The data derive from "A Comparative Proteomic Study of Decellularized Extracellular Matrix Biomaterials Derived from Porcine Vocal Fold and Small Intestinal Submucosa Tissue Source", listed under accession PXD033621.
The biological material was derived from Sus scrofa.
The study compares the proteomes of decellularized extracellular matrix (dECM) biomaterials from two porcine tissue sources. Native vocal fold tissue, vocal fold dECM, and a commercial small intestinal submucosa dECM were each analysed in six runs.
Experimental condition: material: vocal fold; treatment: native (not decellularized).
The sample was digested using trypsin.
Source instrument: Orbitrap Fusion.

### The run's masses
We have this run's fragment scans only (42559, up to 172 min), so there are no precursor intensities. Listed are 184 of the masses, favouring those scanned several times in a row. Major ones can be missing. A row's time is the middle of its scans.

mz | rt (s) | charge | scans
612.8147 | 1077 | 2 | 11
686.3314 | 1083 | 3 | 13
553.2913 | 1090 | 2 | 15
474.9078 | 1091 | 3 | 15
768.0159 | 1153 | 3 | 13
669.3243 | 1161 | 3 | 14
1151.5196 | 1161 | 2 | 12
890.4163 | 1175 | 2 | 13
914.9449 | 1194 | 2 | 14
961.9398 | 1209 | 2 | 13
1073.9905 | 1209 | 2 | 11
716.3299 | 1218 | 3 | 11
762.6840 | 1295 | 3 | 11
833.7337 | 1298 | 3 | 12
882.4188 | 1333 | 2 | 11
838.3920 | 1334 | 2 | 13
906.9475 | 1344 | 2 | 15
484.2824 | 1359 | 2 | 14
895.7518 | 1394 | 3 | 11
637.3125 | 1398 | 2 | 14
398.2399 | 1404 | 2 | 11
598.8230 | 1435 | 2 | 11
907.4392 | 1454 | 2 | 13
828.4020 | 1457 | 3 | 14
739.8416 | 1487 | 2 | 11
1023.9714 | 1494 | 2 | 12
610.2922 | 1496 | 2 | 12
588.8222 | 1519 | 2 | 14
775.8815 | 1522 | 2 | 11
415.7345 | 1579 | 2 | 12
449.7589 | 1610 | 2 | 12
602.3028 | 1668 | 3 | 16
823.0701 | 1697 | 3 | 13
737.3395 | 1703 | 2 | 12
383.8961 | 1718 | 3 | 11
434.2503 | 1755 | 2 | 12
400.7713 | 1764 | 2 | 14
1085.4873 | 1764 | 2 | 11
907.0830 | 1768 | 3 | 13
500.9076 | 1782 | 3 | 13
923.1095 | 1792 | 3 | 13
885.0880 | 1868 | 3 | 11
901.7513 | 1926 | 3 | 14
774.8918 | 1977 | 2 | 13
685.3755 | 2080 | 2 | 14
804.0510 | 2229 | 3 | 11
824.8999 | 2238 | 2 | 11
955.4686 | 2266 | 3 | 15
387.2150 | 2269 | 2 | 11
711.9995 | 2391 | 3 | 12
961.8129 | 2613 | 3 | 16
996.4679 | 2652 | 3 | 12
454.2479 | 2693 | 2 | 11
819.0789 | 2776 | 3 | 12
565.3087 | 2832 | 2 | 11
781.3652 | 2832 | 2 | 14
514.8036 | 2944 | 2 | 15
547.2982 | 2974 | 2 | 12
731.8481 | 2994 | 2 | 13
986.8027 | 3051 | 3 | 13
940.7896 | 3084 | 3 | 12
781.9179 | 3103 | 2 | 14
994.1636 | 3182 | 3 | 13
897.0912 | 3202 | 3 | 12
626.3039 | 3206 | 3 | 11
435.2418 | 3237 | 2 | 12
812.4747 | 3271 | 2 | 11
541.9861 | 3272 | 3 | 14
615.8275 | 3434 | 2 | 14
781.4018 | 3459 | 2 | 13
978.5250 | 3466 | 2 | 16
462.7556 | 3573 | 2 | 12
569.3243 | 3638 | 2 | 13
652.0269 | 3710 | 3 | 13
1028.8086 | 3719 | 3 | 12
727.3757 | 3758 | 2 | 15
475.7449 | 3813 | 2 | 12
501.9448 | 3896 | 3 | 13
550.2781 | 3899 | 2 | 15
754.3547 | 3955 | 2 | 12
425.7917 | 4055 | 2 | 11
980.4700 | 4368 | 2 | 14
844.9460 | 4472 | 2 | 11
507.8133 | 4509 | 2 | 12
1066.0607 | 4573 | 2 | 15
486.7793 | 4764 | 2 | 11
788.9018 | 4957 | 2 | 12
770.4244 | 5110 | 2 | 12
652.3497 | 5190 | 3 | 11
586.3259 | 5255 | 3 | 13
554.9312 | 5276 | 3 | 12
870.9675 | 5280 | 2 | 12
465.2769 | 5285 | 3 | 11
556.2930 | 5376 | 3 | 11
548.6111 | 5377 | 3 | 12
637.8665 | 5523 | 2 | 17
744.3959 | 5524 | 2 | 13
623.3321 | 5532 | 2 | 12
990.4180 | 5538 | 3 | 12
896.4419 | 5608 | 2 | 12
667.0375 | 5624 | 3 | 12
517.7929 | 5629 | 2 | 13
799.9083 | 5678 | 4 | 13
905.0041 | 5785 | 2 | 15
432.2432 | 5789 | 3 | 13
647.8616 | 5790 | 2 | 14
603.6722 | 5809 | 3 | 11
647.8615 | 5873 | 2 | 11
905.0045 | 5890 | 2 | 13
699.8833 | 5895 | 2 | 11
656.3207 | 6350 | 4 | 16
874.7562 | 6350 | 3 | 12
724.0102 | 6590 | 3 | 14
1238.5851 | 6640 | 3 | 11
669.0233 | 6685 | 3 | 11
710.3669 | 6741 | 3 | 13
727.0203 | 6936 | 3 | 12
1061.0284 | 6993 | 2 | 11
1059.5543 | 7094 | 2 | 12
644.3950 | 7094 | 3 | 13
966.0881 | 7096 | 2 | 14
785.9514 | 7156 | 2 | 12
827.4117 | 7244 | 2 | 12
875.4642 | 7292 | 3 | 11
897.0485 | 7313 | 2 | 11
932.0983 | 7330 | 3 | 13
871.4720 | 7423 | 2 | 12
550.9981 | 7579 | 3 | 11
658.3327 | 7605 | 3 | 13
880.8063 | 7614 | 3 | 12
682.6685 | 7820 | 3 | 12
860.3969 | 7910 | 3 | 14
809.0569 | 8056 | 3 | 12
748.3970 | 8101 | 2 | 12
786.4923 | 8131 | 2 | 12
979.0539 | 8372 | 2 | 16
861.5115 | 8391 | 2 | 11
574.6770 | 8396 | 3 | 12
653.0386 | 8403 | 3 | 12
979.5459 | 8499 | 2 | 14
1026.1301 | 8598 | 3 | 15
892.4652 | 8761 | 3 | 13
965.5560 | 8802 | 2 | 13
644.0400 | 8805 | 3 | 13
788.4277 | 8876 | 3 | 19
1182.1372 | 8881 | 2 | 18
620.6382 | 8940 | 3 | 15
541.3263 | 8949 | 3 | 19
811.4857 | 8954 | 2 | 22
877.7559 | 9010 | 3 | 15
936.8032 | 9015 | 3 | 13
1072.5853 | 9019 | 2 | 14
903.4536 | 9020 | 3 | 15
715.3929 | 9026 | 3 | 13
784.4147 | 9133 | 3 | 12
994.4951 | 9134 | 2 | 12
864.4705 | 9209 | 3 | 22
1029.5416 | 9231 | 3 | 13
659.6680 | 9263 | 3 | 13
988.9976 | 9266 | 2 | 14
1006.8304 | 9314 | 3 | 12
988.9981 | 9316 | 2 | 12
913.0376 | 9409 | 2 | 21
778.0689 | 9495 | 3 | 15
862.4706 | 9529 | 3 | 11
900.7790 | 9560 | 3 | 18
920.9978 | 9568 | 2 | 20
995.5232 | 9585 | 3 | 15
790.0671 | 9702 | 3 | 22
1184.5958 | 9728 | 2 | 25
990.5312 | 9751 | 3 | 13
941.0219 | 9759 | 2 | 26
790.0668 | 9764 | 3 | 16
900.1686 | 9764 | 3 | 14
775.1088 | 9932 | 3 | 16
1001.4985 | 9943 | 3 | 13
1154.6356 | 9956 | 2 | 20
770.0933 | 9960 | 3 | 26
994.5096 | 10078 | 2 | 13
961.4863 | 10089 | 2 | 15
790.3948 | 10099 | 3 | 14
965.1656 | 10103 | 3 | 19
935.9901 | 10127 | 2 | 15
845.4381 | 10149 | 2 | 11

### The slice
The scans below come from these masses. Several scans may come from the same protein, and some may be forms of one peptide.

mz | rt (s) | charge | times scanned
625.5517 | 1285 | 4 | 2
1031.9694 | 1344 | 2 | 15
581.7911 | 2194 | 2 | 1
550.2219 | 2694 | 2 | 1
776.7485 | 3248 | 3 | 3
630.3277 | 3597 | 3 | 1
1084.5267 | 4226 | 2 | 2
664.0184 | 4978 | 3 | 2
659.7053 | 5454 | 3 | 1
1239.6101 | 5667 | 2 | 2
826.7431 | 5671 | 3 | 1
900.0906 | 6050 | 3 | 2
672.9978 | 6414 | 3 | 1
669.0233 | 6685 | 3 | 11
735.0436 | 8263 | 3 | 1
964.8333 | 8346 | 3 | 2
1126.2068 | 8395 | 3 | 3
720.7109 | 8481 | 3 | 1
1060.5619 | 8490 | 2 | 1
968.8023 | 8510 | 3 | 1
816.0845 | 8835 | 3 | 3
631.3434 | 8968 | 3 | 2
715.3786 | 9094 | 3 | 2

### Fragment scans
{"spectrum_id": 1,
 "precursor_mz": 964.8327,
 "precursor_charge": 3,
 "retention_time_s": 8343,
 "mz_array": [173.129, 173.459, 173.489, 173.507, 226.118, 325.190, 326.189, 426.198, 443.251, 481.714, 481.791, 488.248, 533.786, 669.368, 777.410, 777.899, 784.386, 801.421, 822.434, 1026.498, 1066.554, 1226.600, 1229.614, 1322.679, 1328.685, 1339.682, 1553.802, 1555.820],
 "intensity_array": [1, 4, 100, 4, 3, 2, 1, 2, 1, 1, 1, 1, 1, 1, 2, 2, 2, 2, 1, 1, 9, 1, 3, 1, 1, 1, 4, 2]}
Explained peaks: y7 = 822.43 | y9 +PF = 1066.55 | y9^2 = 533.79 | y10 +Y = 1229.61 | y11 +V = 1328.69 | y13 +PQ = 1553.80 | y13^2 = 777.41 | b4 = 443.25 | b7 +LMN = 801.42 | b11 = 1226.60 | b12 +L = 1339.68 | b6-18 = 669.37 | b7-17 = 784.39 | b12-17 = 1322.68 | a2 = 173.13 | int. PEAQ = 426.20 | int. PQVY = 488.25
Suggested sequence: TVLELMNPEAQLPQVYPFAAELYQK
How sure: 90%
Other possibilities: none

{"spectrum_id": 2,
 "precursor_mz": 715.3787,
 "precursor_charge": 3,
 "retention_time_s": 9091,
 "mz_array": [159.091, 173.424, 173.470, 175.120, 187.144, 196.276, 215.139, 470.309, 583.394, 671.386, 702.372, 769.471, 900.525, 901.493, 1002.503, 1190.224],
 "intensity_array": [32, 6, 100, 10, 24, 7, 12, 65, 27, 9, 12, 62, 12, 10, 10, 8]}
Explained peaks: y1 +R = 175.12 | y4 +PVV = 470.31 | y5 +L = 583.39 | y6 +W = 769.47 | b2 +TL = 215.14 | a2 = 187.14 | W immonium = 159.09
Suggested sequence: TLWTILDGTDQMWLPVVR
How sure: 90%
Other possibilities: none

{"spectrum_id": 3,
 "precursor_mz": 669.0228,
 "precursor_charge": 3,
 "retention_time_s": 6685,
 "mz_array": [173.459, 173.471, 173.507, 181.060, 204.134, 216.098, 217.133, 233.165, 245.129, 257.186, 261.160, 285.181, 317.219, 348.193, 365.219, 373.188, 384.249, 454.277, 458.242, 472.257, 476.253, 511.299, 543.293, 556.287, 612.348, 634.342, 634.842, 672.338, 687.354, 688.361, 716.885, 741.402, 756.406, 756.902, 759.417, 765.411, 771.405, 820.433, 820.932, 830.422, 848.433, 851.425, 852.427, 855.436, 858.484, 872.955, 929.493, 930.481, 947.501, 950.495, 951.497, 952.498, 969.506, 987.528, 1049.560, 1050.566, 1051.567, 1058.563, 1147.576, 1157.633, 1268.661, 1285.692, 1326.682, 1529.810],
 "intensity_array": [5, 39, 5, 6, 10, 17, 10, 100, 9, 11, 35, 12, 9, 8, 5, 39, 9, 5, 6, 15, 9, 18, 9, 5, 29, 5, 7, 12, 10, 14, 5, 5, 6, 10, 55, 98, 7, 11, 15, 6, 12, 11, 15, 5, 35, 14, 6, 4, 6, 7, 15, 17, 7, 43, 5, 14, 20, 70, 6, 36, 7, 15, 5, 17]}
Explained peaks: y2 +GK = 204.13 | y3 +L = 317.22 | y4 +H = 454.28 | y5 +G = 511.30 | y6 +T = 612.35 | y7 +F = 759.42 | y8 +V = 858.48 | y9 +E = 987.53 | y10 +A = 1058.56 | y11 +V = 1157.63 | y12 +Q = 1285.69 | y13^2 +F = 716.89 | y14 +P = 1529.81 | y14^2 = 765.41 | y16^2 +SQ = 872.96 | y17^2 +L = 929.49 | b2 +FL = 261.16 | b3 +S = 348.19 | b4 +Q = 476.25 | b7 +PFQ = 848.43 | b8 +V = 947.50 | b10 +AE = 1147.58 | y7-18 = 741.40 | y12-17 = 1268.66 | y12-18^2 = 634.34 | y12-17^2 = 634.84 | y14-18^2 = 756.41 | y14-17^2 = 756.90 | y15-18^2 = 820.43 | y15-17^2 = 820.93 | b4-18 = 458.24 | b7-18 = 830.42 | b8-17 = 930.48 | a2 = 233.17 | int. SQ = 216.10 | int. PF-28 = 217.13 | int. PF = 245.13 | int. QPF = 373.19 | int. PFQV = 472.26 | int. PFQVA = 543.29 | int. PFQVAE = 672.34
Suggested sequence: FLSQPFQVAEVFTGHLGK
How sure: 99%
Other possibilities: none

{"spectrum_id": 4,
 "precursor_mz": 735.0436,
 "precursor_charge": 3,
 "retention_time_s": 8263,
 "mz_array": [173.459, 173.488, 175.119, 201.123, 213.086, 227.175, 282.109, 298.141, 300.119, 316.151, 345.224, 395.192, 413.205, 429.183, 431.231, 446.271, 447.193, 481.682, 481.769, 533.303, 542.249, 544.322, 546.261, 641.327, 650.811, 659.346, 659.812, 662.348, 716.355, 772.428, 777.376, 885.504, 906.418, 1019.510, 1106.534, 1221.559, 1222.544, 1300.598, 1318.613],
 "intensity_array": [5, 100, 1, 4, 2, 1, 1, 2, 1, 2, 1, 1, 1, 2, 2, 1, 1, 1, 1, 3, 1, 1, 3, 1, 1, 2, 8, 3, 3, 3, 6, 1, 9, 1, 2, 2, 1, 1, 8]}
Explained peaks: y1 +R = 175.12 | y3 +GL = 345.22 | y4 +T = 446.27 | y5 +S = 533.30 | y6 +E = 662.35 | y7 +D = 777.38 | y8 +E = 906.42 | y9 +I = 1019.51 | y10 +S = 1106.53 | y11 +D = 1221.56 | y12 +P = 1318.61 | y12^2 = 659.81 | y13^2 +L = 716.36 | b3 +DLS = 316.15 | b4 +M = 447.19 | b5 +V = 546.26 | b6 +I = 659.35 | b7 +L = 772.43 | b8 +L = 885.50 | y12-18 = 1300.60 | y12-18^2 = 650.81 | b3-18 = 298.14 | b4-18 = 429.18 | b6-18 = 641.33 | a2 = 201.12 | int. PDS-18 = 282.11 | int. PDS = 300.12 | int. LPDS = 413.21 | int. LSMV = 431.23 | int. PDSIE = 542.25
Suggested sequence: DLSMVILLPDSIEDESTGLR
How sure: 99%
Other possibilities: none

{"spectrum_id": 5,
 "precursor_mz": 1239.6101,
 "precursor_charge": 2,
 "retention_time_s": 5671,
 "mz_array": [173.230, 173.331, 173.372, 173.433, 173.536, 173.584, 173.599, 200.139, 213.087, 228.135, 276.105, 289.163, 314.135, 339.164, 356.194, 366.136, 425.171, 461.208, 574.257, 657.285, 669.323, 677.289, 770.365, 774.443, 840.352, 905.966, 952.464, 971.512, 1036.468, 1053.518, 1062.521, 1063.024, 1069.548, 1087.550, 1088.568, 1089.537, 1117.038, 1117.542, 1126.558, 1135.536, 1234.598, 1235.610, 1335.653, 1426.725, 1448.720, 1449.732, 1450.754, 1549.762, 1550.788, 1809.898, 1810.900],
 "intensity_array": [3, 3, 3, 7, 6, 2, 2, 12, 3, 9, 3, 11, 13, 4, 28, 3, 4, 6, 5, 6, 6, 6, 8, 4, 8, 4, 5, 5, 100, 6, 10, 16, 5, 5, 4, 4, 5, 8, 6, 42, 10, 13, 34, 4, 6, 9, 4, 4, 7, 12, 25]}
Explained peaks: y3 +GGR = 289.16 | y5 +GD = 461.21 | y7 +SE = 677.29 | y8 +Y = 840.35 | y10 +PV = 1036.47 | y11 +V = 1135.54 | y12 +V = 1234.60 | y13 +T = 1335.65 | y14 +I = 1448.72 | y15 +T = 1549.76 | y17 +PY = 1809.90 | b2 +NL = 228.14 | b3 +Q = 356.19 | b6 +PDT = 669.32 | y11-18 = 1117.54 | y20-17^2 = 1053.52 | y21-18^2 = 1117.04 | b3-17 = 339.16 | b10-17 = 1126.56 | a2 = 200.14 | int. PD = 213.09 | int. PDT = 314.14 | y12+i = 1235.61 | y14+i = 1449.73 | y17+i = 1810.90
Suggested sequence: NLQPDTPYTITVVPVYSEGDGGR
How sure: 99%
Other possibilities: none

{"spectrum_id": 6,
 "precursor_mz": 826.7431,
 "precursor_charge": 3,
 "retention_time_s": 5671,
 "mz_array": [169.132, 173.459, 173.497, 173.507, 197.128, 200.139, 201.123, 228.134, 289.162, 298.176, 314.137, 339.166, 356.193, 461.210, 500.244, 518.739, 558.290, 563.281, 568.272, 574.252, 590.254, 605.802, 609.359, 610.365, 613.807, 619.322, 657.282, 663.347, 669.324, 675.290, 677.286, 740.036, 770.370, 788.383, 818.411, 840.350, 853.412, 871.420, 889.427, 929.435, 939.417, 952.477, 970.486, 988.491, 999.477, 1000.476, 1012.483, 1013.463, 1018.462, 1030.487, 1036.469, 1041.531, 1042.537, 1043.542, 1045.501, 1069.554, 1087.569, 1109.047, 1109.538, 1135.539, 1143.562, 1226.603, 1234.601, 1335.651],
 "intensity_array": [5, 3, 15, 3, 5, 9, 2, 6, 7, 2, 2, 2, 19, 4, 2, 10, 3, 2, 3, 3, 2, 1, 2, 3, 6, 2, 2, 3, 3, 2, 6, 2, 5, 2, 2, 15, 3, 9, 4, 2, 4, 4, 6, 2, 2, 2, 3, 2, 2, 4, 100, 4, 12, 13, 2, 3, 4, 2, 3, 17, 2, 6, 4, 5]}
The same neutral mass as scan 5, in a different charge state and at about the same time. Shared peaks include that scan's y3, y5, y7, y8, y10, y11, y12 and y13.
Explained peaks: y3 +GGR = 289.16 | y5 +GD = 461.21 | y6 +E = 590.25 | y7 +S = 677.29 | y8 +Y = 840.35 | y9 +V = 939.42 | y10 +P = 1036.47 | y10^2 = 518.74 | y11 +V = 1135.54 | y12 +V = 1234.60 | y13 +T = 1335.65 | b2 +NL = 228.13 | b3 +Q = 356.19 | b5 +PD = 568.27 | b6 +T = 669.32 | b8 +PY = 929.44 | b9 +T = 1030.49 | b10 +I = 1143.56 | y10-18 = 1018.46 | b3-17 = 339.17 | b9-18 = 1012.48 | b9-17 = 1013.46 | b11-18 = 1226.60 | a2 = 200.14 | int. VP-28 = 169.13 | int. VP = 197.13 | int. TV = 201.12 | int. PDT = 314.14 | int. PDTPY = 574.25
Suggested sequence: NLQPDTPYTITVVPVYSEGDGGR
How sure: 99%
Other possibilities: none

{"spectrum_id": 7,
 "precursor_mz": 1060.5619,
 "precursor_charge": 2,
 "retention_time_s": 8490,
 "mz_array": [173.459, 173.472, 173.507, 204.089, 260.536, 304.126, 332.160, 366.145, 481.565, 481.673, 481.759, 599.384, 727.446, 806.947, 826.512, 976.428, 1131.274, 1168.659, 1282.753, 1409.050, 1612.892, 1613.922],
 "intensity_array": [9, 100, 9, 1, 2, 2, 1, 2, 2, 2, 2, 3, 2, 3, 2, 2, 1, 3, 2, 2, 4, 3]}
Explained peaks: y5 = 599.38 | y6 +Q = 727.45 | y7 +V = 826.51 | y10 +QDV = 1168.66 | y14 = 1612.89 | y14^2 = 806.95 | b3-18 = 304.13
Suggested sequence: FSSWPFSIQDVVQPLTLR
How sure: 90%
Other possibilities: none

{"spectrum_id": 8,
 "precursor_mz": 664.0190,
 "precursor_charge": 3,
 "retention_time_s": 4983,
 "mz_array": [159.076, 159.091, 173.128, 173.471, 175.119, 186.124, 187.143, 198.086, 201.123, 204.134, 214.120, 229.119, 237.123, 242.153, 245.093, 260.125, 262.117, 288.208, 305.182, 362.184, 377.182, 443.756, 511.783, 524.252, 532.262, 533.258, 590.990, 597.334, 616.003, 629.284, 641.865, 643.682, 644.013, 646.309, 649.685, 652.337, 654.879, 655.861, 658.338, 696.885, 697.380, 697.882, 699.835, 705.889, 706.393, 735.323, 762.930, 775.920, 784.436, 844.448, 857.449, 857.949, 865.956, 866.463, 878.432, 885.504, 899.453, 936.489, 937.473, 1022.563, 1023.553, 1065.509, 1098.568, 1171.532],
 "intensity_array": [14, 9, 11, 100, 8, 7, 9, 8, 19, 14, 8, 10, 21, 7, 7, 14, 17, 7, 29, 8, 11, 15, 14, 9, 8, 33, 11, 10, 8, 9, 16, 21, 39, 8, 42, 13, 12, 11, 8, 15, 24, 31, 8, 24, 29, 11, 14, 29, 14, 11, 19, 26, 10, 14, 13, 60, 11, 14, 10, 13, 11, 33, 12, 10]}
Explained peaks: y2 +GK = 204.13 | y3 +T = 305.18 | y8 = 885.50 | y9 +H = 1022.56 | y9^2 = 511.78 | y11^2 +LF = 641.87 | y12^2 +Q = 705.89 | y13^2 +R[Deamidated] = 784.44 | y14^2 +Y = 865.96 | b2 +TG = 159.08 | b3 +T = 260.13 | y2-18 = 186.12 | y4-17^2 = 201.12 | y12-18^2 = 696.89 | y12-17^2 = 697.38 | y13-17^2 = 775.92 | y14-17^2 = 857.45 | y16-17^2 = 936.49 | precursor-17^3 = 658.34 | y12-17^2+i = 697.88 | y12^2+i = 706.39 | y14-17^2+i = 857.95 | y14^2+i = 866.46
Suggested sequence: TGTYR[Deamidated]QLFHPEQLITGK
How sure: 85%
Other possibilities: TGTYRQ[Deamidated]LFHPEQLITGK (10%)
The fragments leave the site open.

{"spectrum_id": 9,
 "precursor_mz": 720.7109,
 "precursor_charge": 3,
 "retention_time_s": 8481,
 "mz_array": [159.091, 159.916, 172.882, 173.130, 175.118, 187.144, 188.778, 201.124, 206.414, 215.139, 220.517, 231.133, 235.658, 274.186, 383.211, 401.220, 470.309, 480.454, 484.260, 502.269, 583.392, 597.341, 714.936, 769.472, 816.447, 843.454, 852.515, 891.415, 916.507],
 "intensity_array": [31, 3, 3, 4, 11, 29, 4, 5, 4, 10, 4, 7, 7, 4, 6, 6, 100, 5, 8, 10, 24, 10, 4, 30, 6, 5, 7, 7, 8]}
Compared with scan 2, the neutral mass is about 16.00 Da heavier. Shared peaks include scan 2's b2, y1, y4, y5 and y6.
Explained peaks: y1 +R = 175.12 | y2 +V = 274.19 | y4 +PV = 470.31 | y4^2 = 235.66 | y5 +L = 583.39 | y6 +W = 769.47 | y7 +M[Oxidation] = 916.51 | b2 +TL = 215.14 | b3 +W = 401.22 | b4 +T = 502.27 | b7 +ILD = 843.45 | b3-18 = 383.21 | b4-18 = 484.26 | b5-18 = 597.34 | a2 = 187.14 | W immonium = 159.09
Suggested sequence: TLWTILDGTDQM[Oxidation]WLPVVR
How sure: 99%
Other possibilities: none

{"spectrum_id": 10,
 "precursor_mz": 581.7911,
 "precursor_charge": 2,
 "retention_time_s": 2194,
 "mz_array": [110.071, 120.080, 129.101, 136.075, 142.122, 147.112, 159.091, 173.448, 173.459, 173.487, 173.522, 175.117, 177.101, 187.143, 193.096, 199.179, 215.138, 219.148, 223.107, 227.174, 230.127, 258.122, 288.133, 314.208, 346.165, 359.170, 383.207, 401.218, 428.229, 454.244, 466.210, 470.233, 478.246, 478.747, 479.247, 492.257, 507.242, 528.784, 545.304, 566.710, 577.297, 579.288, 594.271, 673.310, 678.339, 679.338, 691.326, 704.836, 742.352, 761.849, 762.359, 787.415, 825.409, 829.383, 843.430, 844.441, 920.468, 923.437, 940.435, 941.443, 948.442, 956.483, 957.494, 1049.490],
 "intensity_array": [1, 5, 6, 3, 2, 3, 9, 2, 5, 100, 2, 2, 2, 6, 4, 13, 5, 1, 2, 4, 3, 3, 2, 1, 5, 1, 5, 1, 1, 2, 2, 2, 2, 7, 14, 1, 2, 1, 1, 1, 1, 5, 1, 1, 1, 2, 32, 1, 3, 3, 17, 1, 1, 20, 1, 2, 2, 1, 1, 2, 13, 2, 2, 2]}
Explained peaks: y1 +K = 147.11 | y5 = 507.24 | y6 +S = 594.27 | y7 +P = 691.33 | y7^2 = 346.17 | y8 +A = 762.36 | y9 +W = 948.44 | y10 +T = 1049.49 | b2 +IT = 215.14 | b3 +W = 401.22 | y1-18 = 129.10 | y7-18 = 673.31 | y9-17^2 = 466.21 | b3-18 = 383.21 | b4-18 = 454.24 | a2 = 187.14 | int. TWA = 359.17 | W immonium = 159.09
Suggested sequence: ITWAPSGSTDK
How sure: 99%
Other possibilities: none

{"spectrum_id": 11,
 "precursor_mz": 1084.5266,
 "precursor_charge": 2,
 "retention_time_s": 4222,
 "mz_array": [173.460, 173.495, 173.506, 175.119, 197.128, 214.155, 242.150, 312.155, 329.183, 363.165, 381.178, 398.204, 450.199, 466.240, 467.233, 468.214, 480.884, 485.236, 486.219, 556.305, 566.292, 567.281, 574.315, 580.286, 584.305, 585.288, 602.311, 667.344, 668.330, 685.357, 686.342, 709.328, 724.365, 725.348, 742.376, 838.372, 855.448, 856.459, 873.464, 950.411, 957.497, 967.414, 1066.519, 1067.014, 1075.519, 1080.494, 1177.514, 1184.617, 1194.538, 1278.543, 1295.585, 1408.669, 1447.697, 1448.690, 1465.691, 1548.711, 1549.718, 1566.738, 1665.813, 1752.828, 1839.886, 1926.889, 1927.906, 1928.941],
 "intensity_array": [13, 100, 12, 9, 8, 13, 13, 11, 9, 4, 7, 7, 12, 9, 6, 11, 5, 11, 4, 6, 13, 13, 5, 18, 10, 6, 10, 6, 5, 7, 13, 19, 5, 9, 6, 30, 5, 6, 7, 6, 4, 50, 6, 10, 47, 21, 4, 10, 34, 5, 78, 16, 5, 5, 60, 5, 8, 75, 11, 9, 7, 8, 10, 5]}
Explained peaks: y1 +R = 175.12 | y3 +YQ = 466.24 | y4 +N = 580.29 | y5 +E = 709.33 | y6 +E = 838.37 | y7 +E = 967.41 | y8 +I = 1080.49 | y9 +N = 1194.54 | y10 +T = 1295.59 | y11 +L = 1408.67 | y12 +G = 1465.69 | y13 +T = 1566.74 | y14 +V = 1665.81 | y15 +S = 1752.83 | y16 +S = 1839.89 | y17 +S = 1926.89 | b2 +QL = 242.15 | b3 +S = 329.18 | b6 +SSV = 602.31 | b9 +TGL = 873.46 | y9-17 = 1177.51 | y10-17 = 1278.54 | y12-18 = 1447.70 | y12-17 = 1448.69 | y13-18 = 1548.71 | y13-17 = 1549.72 | b3-17 = 312.16 | b4-18 = 398.20 | b5-18 = 485.24 | b5-17 = 486.22 | b6-18 = 584.31 | b6-17 = 585.29 | b7-18 = 685.36 | b7-17 = 686.34 | b8-18 = 742.38 | b9-18 = 855.45 | b10-17 = 957.50 | b12-17 = 1184.62 | a2 = 214.16 | a6 = 574.32 | precursor-18^2 = 1075.52 | y17+i = 1927.91
Suggested sequence: QLSSSVTGLTNIEEENYQR
How sure: 99%
Other possibilities: none

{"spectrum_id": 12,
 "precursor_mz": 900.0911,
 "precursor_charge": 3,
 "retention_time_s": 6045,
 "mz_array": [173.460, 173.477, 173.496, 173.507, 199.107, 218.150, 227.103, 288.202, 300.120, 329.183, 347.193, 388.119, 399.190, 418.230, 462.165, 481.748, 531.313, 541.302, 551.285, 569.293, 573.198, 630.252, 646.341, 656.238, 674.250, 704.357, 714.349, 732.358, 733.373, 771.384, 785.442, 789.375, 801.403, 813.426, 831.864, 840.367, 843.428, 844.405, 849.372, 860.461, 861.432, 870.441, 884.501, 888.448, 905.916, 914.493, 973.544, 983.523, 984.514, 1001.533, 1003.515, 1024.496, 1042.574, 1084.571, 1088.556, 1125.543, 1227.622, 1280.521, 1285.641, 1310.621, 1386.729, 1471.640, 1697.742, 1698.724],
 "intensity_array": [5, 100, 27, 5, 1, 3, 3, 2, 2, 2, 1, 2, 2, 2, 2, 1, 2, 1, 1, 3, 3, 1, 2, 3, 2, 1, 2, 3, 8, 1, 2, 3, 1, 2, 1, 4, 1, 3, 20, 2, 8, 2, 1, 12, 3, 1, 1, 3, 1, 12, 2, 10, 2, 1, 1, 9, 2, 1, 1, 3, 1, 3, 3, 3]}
Explained peaks: y2 +AK = 218.15 | y3 +E = 347.19 | y4 +A = 418.23 | y5 +L = 531.31 | y6 +D = 646.34 | y7 +S = 733.37 | y8 +Q = 861.43 | y9 +Y = 1024.50 | y10 +T = 1125.54 | y12 +GQ = 1310.62 | y13 +C[Carboxymethyl] = 1471.64 | y15 +PE = 1697.74 | y15^2 = 849.37 | y16^2 +I = 905.92 | b3 +SPD = 300.12 | b4 +V = 399.19 | b6 +GL = 569.29 | b7 +Y = 732.36 | b8 +G = 789.38 | b9 +V = 888.45 | b10 +I = 1001.53 | b12 +PE = 1227.62 | y3-18 = 329.18 | y8-18 = 843.43 | y8-17 = 844.41 | y15-18^2 = 840.37 | b6-18 = 551.29 | b7-18 = 714.35 | b9-18 = 870.44 | b10-18 = 983.52 | a6 = 541.30 | int. PE-28 = 199.11 | int. PE = 227.10 | int. PEC[Carboxymethyl] = 388.12 | int. PEC[Carboxymethyl]GQ = 573.20 | int. PEC[Carboxymethyl]GQT = 674.25
Suggested sequence: SPDVGLYGVIPEC[Carboxymethyl]GQTYQSDLAEAK
How sure: 99%
Other possibilities: none

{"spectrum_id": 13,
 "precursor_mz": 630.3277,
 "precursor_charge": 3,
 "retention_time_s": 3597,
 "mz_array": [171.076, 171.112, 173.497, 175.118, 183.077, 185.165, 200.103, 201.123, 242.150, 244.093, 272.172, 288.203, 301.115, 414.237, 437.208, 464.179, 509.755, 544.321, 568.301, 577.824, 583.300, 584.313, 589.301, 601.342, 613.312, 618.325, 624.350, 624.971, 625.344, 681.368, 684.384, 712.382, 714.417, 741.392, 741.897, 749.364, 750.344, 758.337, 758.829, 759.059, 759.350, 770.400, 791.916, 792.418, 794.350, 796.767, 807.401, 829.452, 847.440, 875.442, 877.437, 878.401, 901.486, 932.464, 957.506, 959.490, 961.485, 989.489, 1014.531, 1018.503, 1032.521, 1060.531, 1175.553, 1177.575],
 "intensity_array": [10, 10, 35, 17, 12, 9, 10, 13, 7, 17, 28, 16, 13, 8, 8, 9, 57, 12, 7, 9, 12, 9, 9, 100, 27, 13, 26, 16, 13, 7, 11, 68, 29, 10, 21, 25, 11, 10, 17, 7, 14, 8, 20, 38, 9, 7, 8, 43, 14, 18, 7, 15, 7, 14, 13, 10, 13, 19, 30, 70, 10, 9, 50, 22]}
Explained peaks: y1 +R = 175.12 | y2 +I = 288.20 | y4 +QQ = 544.32 | y5 +G = 601.34 | y6 +I = 714.42 | y7 +D = 829.45 | y9 +GA = 957.51 | y10 +G = 1014.53 | y11^2 +Y = 589.30 | b5 = 613.31 | b6 +V = 712.38 | b7 +Y = 875.44 | b8 +G = 932.46 | b9 +G = 989.49 | b10 +A = 1060.53 | b11 +D = 1175.55 | y5-17 = 584.31 | a6 = 684.38 | int. IG = 171.11 | int. QI = 242.15 | int. GAD = 244.09 | int. GGAD = 301.12
Suggested sequence: VRPC[Carboxymethyl]VVYGGADIGQQIR
How sure: 99%
Other possibilities: none

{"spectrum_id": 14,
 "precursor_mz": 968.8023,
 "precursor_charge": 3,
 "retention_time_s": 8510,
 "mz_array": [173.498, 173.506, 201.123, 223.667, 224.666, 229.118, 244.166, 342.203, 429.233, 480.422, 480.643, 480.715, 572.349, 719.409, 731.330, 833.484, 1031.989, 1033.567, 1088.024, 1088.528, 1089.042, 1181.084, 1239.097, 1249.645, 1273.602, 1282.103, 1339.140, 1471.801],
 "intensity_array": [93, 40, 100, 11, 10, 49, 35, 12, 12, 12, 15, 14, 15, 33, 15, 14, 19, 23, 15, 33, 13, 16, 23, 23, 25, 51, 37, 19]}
Explained peaks: y2 +PK = 244.17 | y6 = 719.41 | y9 +NSI = 1033.57 | y11 +TD = 1249.65 | y20^2 = 1088.02 | y21^2 +W = 1181.08 | y23^2 +SD = 1282.10 | b2 +DL = 229.12 | b3 +L = 342.20 | b4 +S = 429.23 | y23-17^2 = 1273.60 | a2 = 201.12 | y20^2+i = 1088.53
Suggested sequence: DLLSDWLDSTHGSEVTDNSIFSQLPK
How sure: 90%
Other possibilities: none

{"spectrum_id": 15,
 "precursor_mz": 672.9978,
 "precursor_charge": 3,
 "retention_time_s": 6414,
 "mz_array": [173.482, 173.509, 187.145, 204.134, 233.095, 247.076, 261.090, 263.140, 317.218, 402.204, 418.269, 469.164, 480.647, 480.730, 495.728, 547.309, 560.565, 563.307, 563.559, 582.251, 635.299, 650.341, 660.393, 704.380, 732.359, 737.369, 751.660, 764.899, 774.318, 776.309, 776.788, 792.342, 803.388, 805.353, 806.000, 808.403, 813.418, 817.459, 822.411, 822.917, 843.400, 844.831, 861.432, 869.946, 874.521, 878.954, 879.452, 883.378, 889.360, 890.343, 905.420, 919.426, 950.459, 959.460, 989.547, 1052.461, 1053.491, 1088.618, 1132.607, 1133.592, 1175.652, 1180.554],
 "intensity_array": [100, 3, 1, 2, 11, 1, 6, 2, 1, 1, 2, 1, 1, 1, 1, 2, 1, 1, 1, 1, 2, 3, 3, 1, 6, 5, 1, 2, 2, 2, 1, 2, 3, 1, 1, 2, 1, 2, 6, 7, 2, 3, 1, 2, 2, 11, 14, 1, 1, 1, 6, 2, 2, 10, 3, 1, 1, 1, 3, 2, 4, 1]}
Explained peaks: y2 +GK = 204.13 | y3 +L = 317.22 | y4 +T = 418.27 | y5 +E = 547.31 | y6 +L = 660.39 | y8 +TL = 874.52 | y9 +D = 989.55 | y10 +V = 1088.62 | y11 +S = 1175.65 | y14^2 +SEH = 764.90 | y15^2 +D = 822.41 | y16^2 +I = 878.95 | y17^2 +C[Carboxymethyl] = 959.46 | b2 +VC[Carboxymethyl] = 261.09 | y16-18^2 = 869.95 | y17-18^2 = 950.46 | a2 = 233.10 | int. DSEH = 469.16 | y15^2+i = 822.92 | y16^2+i = 879.45
Suggested sequence: VC[Carboxymethyl]IDSEHSVDTLLETLGK
How sure: 99%
Other possibilities: none

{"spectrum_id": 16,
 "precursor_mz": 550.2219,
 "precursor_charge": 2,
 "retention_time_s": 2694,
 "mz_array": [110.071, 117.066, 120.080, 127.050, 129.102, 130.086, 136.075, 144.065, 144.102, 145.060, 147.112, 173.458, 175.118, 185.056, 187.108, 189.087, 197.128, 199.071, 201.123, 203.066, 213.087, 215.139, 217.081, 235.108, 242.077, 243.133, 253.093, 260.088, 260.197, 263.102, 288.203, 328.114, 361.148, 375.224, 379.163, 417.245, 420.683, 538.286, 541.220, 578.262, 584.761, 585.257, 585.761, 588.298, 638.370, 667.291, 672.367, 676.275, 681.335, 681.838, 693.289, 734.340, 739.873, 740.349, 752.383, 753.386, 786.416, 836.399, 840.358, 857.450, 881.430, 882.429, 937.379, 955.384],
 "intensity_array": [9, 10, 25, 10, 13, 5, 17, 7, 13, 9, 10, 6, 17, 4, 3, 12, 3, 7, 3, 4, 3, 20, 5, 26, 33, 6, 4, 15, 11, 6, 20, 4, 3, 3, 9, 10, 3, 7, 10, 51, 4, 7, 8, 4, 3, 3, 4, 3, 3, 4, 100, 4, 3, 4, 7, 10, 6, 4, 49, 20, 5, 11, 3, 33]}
Explained peaks: y1 +R = 175.12 | y2 +L = 288.20 | y3 +E = 417.25 | y4 +C[Carboxymethyl] = 578.26 | y5 +D = 693.29 | y6 +F = 840.36 | y6^2 = 420.68 | y7 +D = 955.38 | b2 +GS = 145.06 | b3 +D = 260.09 | y7-18 = 937.38 | b2-18 = 127.05 | b3-18 = 242.08 | a2 = 117.07 | precursor-18^2 = 541.22 | int. SD-18 = 185.06 | int. SD = 203.07 | int. EL-28 = 215.14 | int. DF-28 = 235.11 | int. EL = 243.13 | int. DF = 263.10 | F immonium = 120.08
Suggested sequence: GSDFDC[Carboxymethyl]ELR
How sure: 99%
Other possibilities: none

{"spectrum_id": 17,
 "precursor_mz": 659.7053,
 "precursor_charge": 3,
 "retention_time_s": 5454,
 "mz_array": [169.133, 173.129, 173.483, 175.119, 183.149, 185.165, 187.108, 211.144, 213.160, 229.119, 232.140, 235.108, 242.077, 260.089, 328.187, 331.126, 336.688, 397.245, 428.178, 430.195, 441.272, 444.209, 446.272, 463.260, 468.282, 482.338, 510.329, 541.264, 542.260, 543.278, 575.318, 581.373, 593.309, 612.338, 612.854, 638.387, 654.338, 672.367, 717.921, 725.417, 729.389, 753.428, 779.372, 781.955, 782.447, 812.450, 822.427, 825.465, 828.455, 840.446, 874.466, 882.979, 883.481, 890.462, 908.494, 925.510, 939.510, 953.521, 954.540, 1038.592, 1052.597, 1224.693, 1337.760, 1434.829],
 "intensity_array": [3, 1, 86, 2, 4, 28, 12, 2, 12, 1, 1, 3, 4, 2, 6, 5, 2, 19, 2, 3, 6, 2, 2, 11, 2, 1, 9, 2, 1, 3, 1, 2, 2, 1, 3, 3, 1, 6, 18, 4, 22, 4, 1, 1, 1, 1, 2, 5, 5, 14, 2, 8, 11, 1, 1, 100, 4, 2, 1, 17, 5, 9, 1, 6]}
Explained peaks: y1 +R = 175.12 | y2 +G = 232.14 | y4 +TL = 446.27 | y5 +E = 575.32 | y6 +P = 672.37 | y6^2 = 336.69 | y7 +G = 729.39 | y8 +V = 828.46 | y9 +P = 925.51 | y9^2 = 463.26 | y10 +I = 1038.59 | y11 +K[Carboxymethyl] = 1224.69 | y11^2 = 612.85 | y13 +PI = 1434.83 | y13^2 = 717.92 | y15^2 +GA = 781.96 | y16^2 +S = 825.47 | y17^2 +D = 882.98 | b2 +VL = 213.16 | b3 +D = 328.19 | b6 +SGA = 543.28 | b9 +PIK[Carboxymethyl] = 939.51 | b10 +I = 1052.60 | y9-17 = 908.49 | y17-17^2 = 874.47 | a2 = 185.17 | int. PI-28 = 183.15 | int. PI = 211.14 | int. LD = 229.12 | int. DSG-18 = 242.08 | int. DSG = 260.09 | int. DSGA = 331.13 | int. PIK[Carboxymethyl] = 397.25 | int. APIK[Carboxymethyl] = 468.28 | int. PIK[Carboxymethyl]I = 510.33 | y17^2+i = 883.48
Suggested sequence: VLDSGAPIK[Carboxymethyl]IPVGPETLGR
How sure: 75%
Other possibilities: none

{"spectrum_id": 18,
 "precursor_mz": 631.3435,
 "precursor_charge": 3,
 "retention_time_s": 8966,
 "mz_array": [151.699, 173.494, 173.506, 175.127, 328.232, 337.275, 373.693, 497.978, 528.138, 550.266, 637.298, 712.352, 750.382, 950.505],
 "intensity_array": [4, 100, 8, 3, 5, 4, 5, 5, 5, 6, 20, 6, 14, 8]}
Explained peaks: y4 = 550.27 | y5 +S = 637.30 | y6 +L = 750.38 | y8 +SL = 950.51 | b7-18 = 712.35
Suggested sequence: LSNQVSTIVSLLSTLC[Carboxymethyl]R
How sure: 90%
Other possibilities: none

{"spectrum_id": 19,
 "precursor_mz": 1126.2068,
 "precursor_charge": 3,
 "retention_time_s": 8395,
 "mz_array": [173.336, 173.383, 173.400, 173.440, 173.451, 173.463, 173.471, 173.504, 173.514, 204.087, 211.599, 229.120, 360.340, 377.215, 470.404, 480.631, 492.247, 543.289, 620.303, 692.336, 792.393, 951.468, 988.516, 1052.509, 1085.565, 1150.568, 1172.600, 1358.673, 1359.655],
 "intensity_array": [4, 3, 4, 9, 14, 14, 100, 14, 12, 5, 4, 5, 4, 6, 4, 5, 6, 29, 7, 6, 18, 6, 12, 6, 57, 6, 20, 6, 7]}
Explained peaks: y3 +TTR = 377.22 | y4 +D = 492.25 | y5 +Q = 620.30 | y7 +TA = 792.39 | y9 +PV = 988.52 | y10 +P = 1085.57 | y10^2 = 543.29 | y11 +S = 1172.60 | y13 +GE = 1358.67 | b2 +DL = 229.12 | b6 = 692.34 | b8-17 = 951.47 | b9-17 = 1052.51 | b10-18 = 1150.57
Suggested sequence: DLFSQTLYTVSVSAVYDEGESPPVTAQDTTR
How sure: 90%
Other possibilities: none

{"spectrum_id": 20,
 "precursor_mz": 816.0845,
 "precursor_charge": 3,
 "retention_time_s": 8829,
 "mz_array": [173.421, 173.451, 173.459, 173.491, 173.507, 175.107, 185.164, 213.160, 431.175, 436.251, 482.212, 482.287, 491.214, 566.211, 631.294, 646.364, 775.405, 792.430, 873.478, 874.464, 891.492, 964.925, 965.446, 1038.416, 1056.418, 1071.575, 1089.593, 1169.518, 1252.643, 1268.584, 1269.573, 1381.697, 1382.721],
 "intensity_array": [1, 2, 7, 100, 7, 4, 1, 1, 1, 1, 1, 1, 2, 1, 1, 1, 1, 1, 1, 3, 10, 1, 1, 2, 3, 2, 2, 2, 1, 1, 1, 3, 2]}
Explained peaks: y2 +VG = 175.11 | b5 = 436.25 | b8 +NLE = 792.43 | b9 +V = 891.49 | b11 +PT = 1089.59 | b13 +YE = 1381.70 | b8-17 = 775.41 | b9-18 = 873.48 | b9-17 = 874.46 | b11-18 = 1071.58
Suggested sequence: GPAPLNLEVPTYEFTSDDLVIVG
How sure: 90%
Other possibilities: none

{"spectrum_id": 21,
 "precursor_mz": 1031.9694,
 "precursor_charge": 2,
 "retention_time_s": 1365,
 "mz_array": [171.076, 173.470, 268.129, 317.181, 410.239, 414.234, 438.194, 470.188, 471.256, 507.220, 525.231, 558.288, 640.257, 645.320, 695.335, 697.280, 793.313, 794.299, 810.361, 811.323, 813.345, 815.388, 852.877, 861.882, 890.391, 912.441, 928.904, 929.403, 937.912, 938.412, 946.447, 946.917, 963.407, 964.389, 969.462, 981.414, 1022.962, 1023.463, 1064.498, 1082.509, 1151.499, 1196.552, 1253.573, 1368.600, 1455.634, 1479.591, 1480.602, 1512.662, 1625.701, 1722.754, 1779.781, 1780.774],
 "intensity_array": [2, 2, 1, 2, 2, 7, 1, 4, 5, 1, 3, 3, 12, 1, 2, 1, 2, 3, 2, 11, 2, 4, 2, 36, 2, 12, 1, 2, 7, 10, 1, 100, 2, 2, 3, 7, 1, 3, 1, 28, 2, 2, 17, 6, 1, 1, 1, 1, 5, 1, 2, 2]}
Explained peaks: none
Suggested sequence: unknown

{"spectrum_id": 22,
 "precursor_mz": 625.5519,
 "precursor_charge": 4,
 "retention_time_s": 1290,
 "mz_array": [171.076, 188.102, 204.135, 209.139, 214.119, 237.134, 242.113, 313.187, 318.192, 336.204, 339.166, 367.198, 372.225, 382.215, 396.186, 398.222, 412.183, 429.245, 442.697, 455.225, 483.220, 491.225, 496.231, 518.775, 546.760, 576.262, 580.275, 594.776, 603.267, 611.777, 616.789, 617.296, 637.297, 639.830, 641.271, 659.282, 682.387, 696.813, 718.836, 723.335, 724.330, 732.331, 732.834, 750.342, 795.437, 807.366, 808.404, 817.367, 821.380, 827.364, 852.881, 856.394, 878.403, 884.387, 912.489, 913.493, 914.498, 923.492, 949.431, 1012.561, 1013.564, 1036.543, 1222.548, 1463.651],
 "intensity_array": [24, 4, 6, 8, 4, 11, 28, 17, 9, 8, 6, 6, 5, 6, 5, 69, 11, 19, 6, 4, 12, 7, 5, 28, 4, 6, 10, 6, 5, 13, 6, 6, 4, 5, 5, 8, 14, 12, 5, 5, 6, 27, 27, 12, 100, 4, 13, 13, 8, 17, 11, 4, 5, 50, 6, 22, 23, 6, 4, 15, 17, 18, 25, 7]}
Explained peaks: none
Suggested sequence: no peptide assigned

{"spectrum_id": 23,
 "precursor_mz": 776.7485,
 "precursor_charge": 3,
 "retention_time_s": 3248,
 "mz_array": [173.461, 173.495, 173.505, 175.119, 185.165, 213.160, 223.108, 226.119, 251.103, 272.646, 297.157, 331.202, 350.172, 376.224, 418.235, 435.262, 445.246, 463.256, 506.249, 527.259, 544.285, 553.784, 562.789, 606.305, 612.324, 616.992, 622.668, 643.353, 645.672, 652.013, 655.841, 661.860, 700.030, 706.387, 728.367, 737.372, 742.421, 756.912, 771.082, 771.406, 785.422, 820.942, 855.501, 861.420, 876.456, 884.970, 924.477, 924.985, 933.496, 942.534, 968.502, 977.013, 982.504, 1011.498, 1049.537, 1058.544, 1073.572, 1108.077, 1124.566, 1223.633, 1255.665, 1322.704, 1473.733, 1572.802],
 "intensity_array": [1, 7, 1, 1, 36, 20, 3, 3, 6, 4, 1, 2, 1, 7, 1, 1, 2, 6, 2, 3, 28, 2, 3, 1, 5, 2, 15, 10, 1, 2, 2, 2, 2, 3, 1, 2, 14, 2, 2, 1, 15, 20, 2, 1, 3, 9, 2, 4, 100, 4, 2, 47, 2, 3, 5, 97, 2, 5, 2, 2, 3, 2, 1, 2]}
Explained peaks: y1 +R = 175.12 | y5 = 544.29 | y5^2 = 272.65 | y6 +V = 643.35 | y7 +V = 742.42 | y8 +I = 855.50 | y9 +S = 942.53 | y12 +PSE = 1255.67 | y13^2 +R = 706.39 | y14^2 +T = 756.91 | y15^2 +G = 785.42 | y16^2 +A = 820.94 | y17^2 +Q = 884.97 | y18^2 +P = 933.50 | y19^2 +S = 977.01 | y20^2 +Y = 1058.54 | y21^2 +V = 1108.08 | b2 +LV = 213.16 | b3 +Y = 376.22 | b4 +S = 463.26 | b10 = 1073.57 | b14 = 1473.73 | b14^2 = 737.37 | y5-17 = 527.26 | y17-17^2 = 876.46 | y18-17^2 = 924.99 | y19-17^2 = 968.50 | y20-18^2 = 1049.54 | b4-18 = 445.25 | b14-18^2 = 728.37 | a2 = 185.17 | a4 = 435.26 | int. YS-28 = 223.11 | int. PQ = 226.12 | int. YS = 251.10 | int. PQA = 297.16 | int. VYS = 350.17
Suggested sequence: LVYSPQAGTRPSESIVVPGNTR
How sure: 99%
Other possibilities: none

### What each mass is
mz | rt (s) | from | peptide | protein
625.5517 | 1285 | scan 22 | unassigned | -
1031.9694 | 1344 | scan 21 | unassigned | -
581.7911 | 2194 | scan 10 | ITWAPSGSTDK | COL12A1
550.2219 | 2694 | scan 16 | GSDFDC[Carboxymethyl]ELR | HNRNPK
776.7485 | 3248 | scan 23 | LVYSPQAGTRPSESIVVPGNTR | COL12A1
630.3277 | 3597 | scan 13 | VRPC[Carboxymethyl]VVYGGADIGQQIR | RNA helicase (A0A287A1E6)
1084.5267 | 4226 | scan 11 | QLSSSVTGLTNIEEENYQR | ZNF774
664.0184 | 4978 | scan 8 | TGTYR[Deamidated]QLFHPEQLITGK (site uncertain) | TUBA1B (or a close relative)
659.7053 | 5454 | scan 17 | VLDSGAPIK[Carboxymethyl]IPVGPETLGR (uncertain) | ATP5F1B, if the peptide is right
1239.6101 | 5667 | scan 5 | NLQPDTPYTITVVPVYSEGDGGR | COL12A1
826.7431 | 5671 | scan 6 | NLQPDTPYTITVVPVYSEGDGGR | COL12A1
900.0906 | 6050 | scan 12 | SPDVGLYGVIPEC[Carboxymethyl]GQTYQSDLAEAK | ZNF774
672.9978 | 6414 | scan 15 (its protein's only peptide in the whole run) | VC[Carboxymethyl]IDSEHSVDTLLETLGK | ATOX1 (rests on one peptide)
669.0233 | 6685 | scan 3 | FLSQPFQVAEVFTGHLGK | ATP5F1B
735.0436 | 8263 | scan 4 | DLSMVILLPDSIEDESTGLR | SERPINB1
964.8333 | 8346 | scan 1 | TVLELMNPEAQLPQVYPFAAELYQK | ZNF774
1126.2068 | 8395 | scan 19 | DLFSQTLYTVSVSAVYDEGESPPVTAQDTTR | COL12A1
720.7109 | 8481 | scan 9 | TLWTILDGTDQM[Oxidation]WLPVVR | PGAM2
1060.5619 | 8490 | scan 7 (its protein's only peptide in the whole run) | FSSWPFSIQDVVQPLTLR | AUP1 (rests on one peptide)
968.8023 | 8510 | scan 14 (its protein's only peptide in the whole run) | DLLSDWLDSTHGSEVTDNSIFSQLPK | Cysteine--tRNA ligase, cytoplasmic (A0A8D0Y4U7) (rests on one peptide)
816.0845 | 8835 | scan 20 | GPAPLNLEVPTYEFTSDDLVIVG | UQCRFS1
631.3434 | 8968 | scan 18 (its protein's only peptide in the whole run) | LSNQVSTIVSLLSTLC[Carboxymethyl]R | HECTD1 (rests on one peptide)
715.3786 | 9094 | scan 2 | TLWTILDGTDQMWLPVVR | PGAM2

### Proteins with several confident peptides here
- Scans 1, 11 and 12: 3 peptides of Ras GTPase-activating-like protein IQGAP1 (ZNF774, A0A8D1QUC7). These scans cover residues 459-483, 530-548 and 700-724 of its 1709 residues.
- Scans 5, 6, 10, 19 and 23: 4 peptides of Collagen alpha-1(XII) chain (COL12A1, A0A8D1QHX8). These scans cover residues 1624-1654, 1688-1698, 1904-1926 and 1968-1989 of its 3065 residues.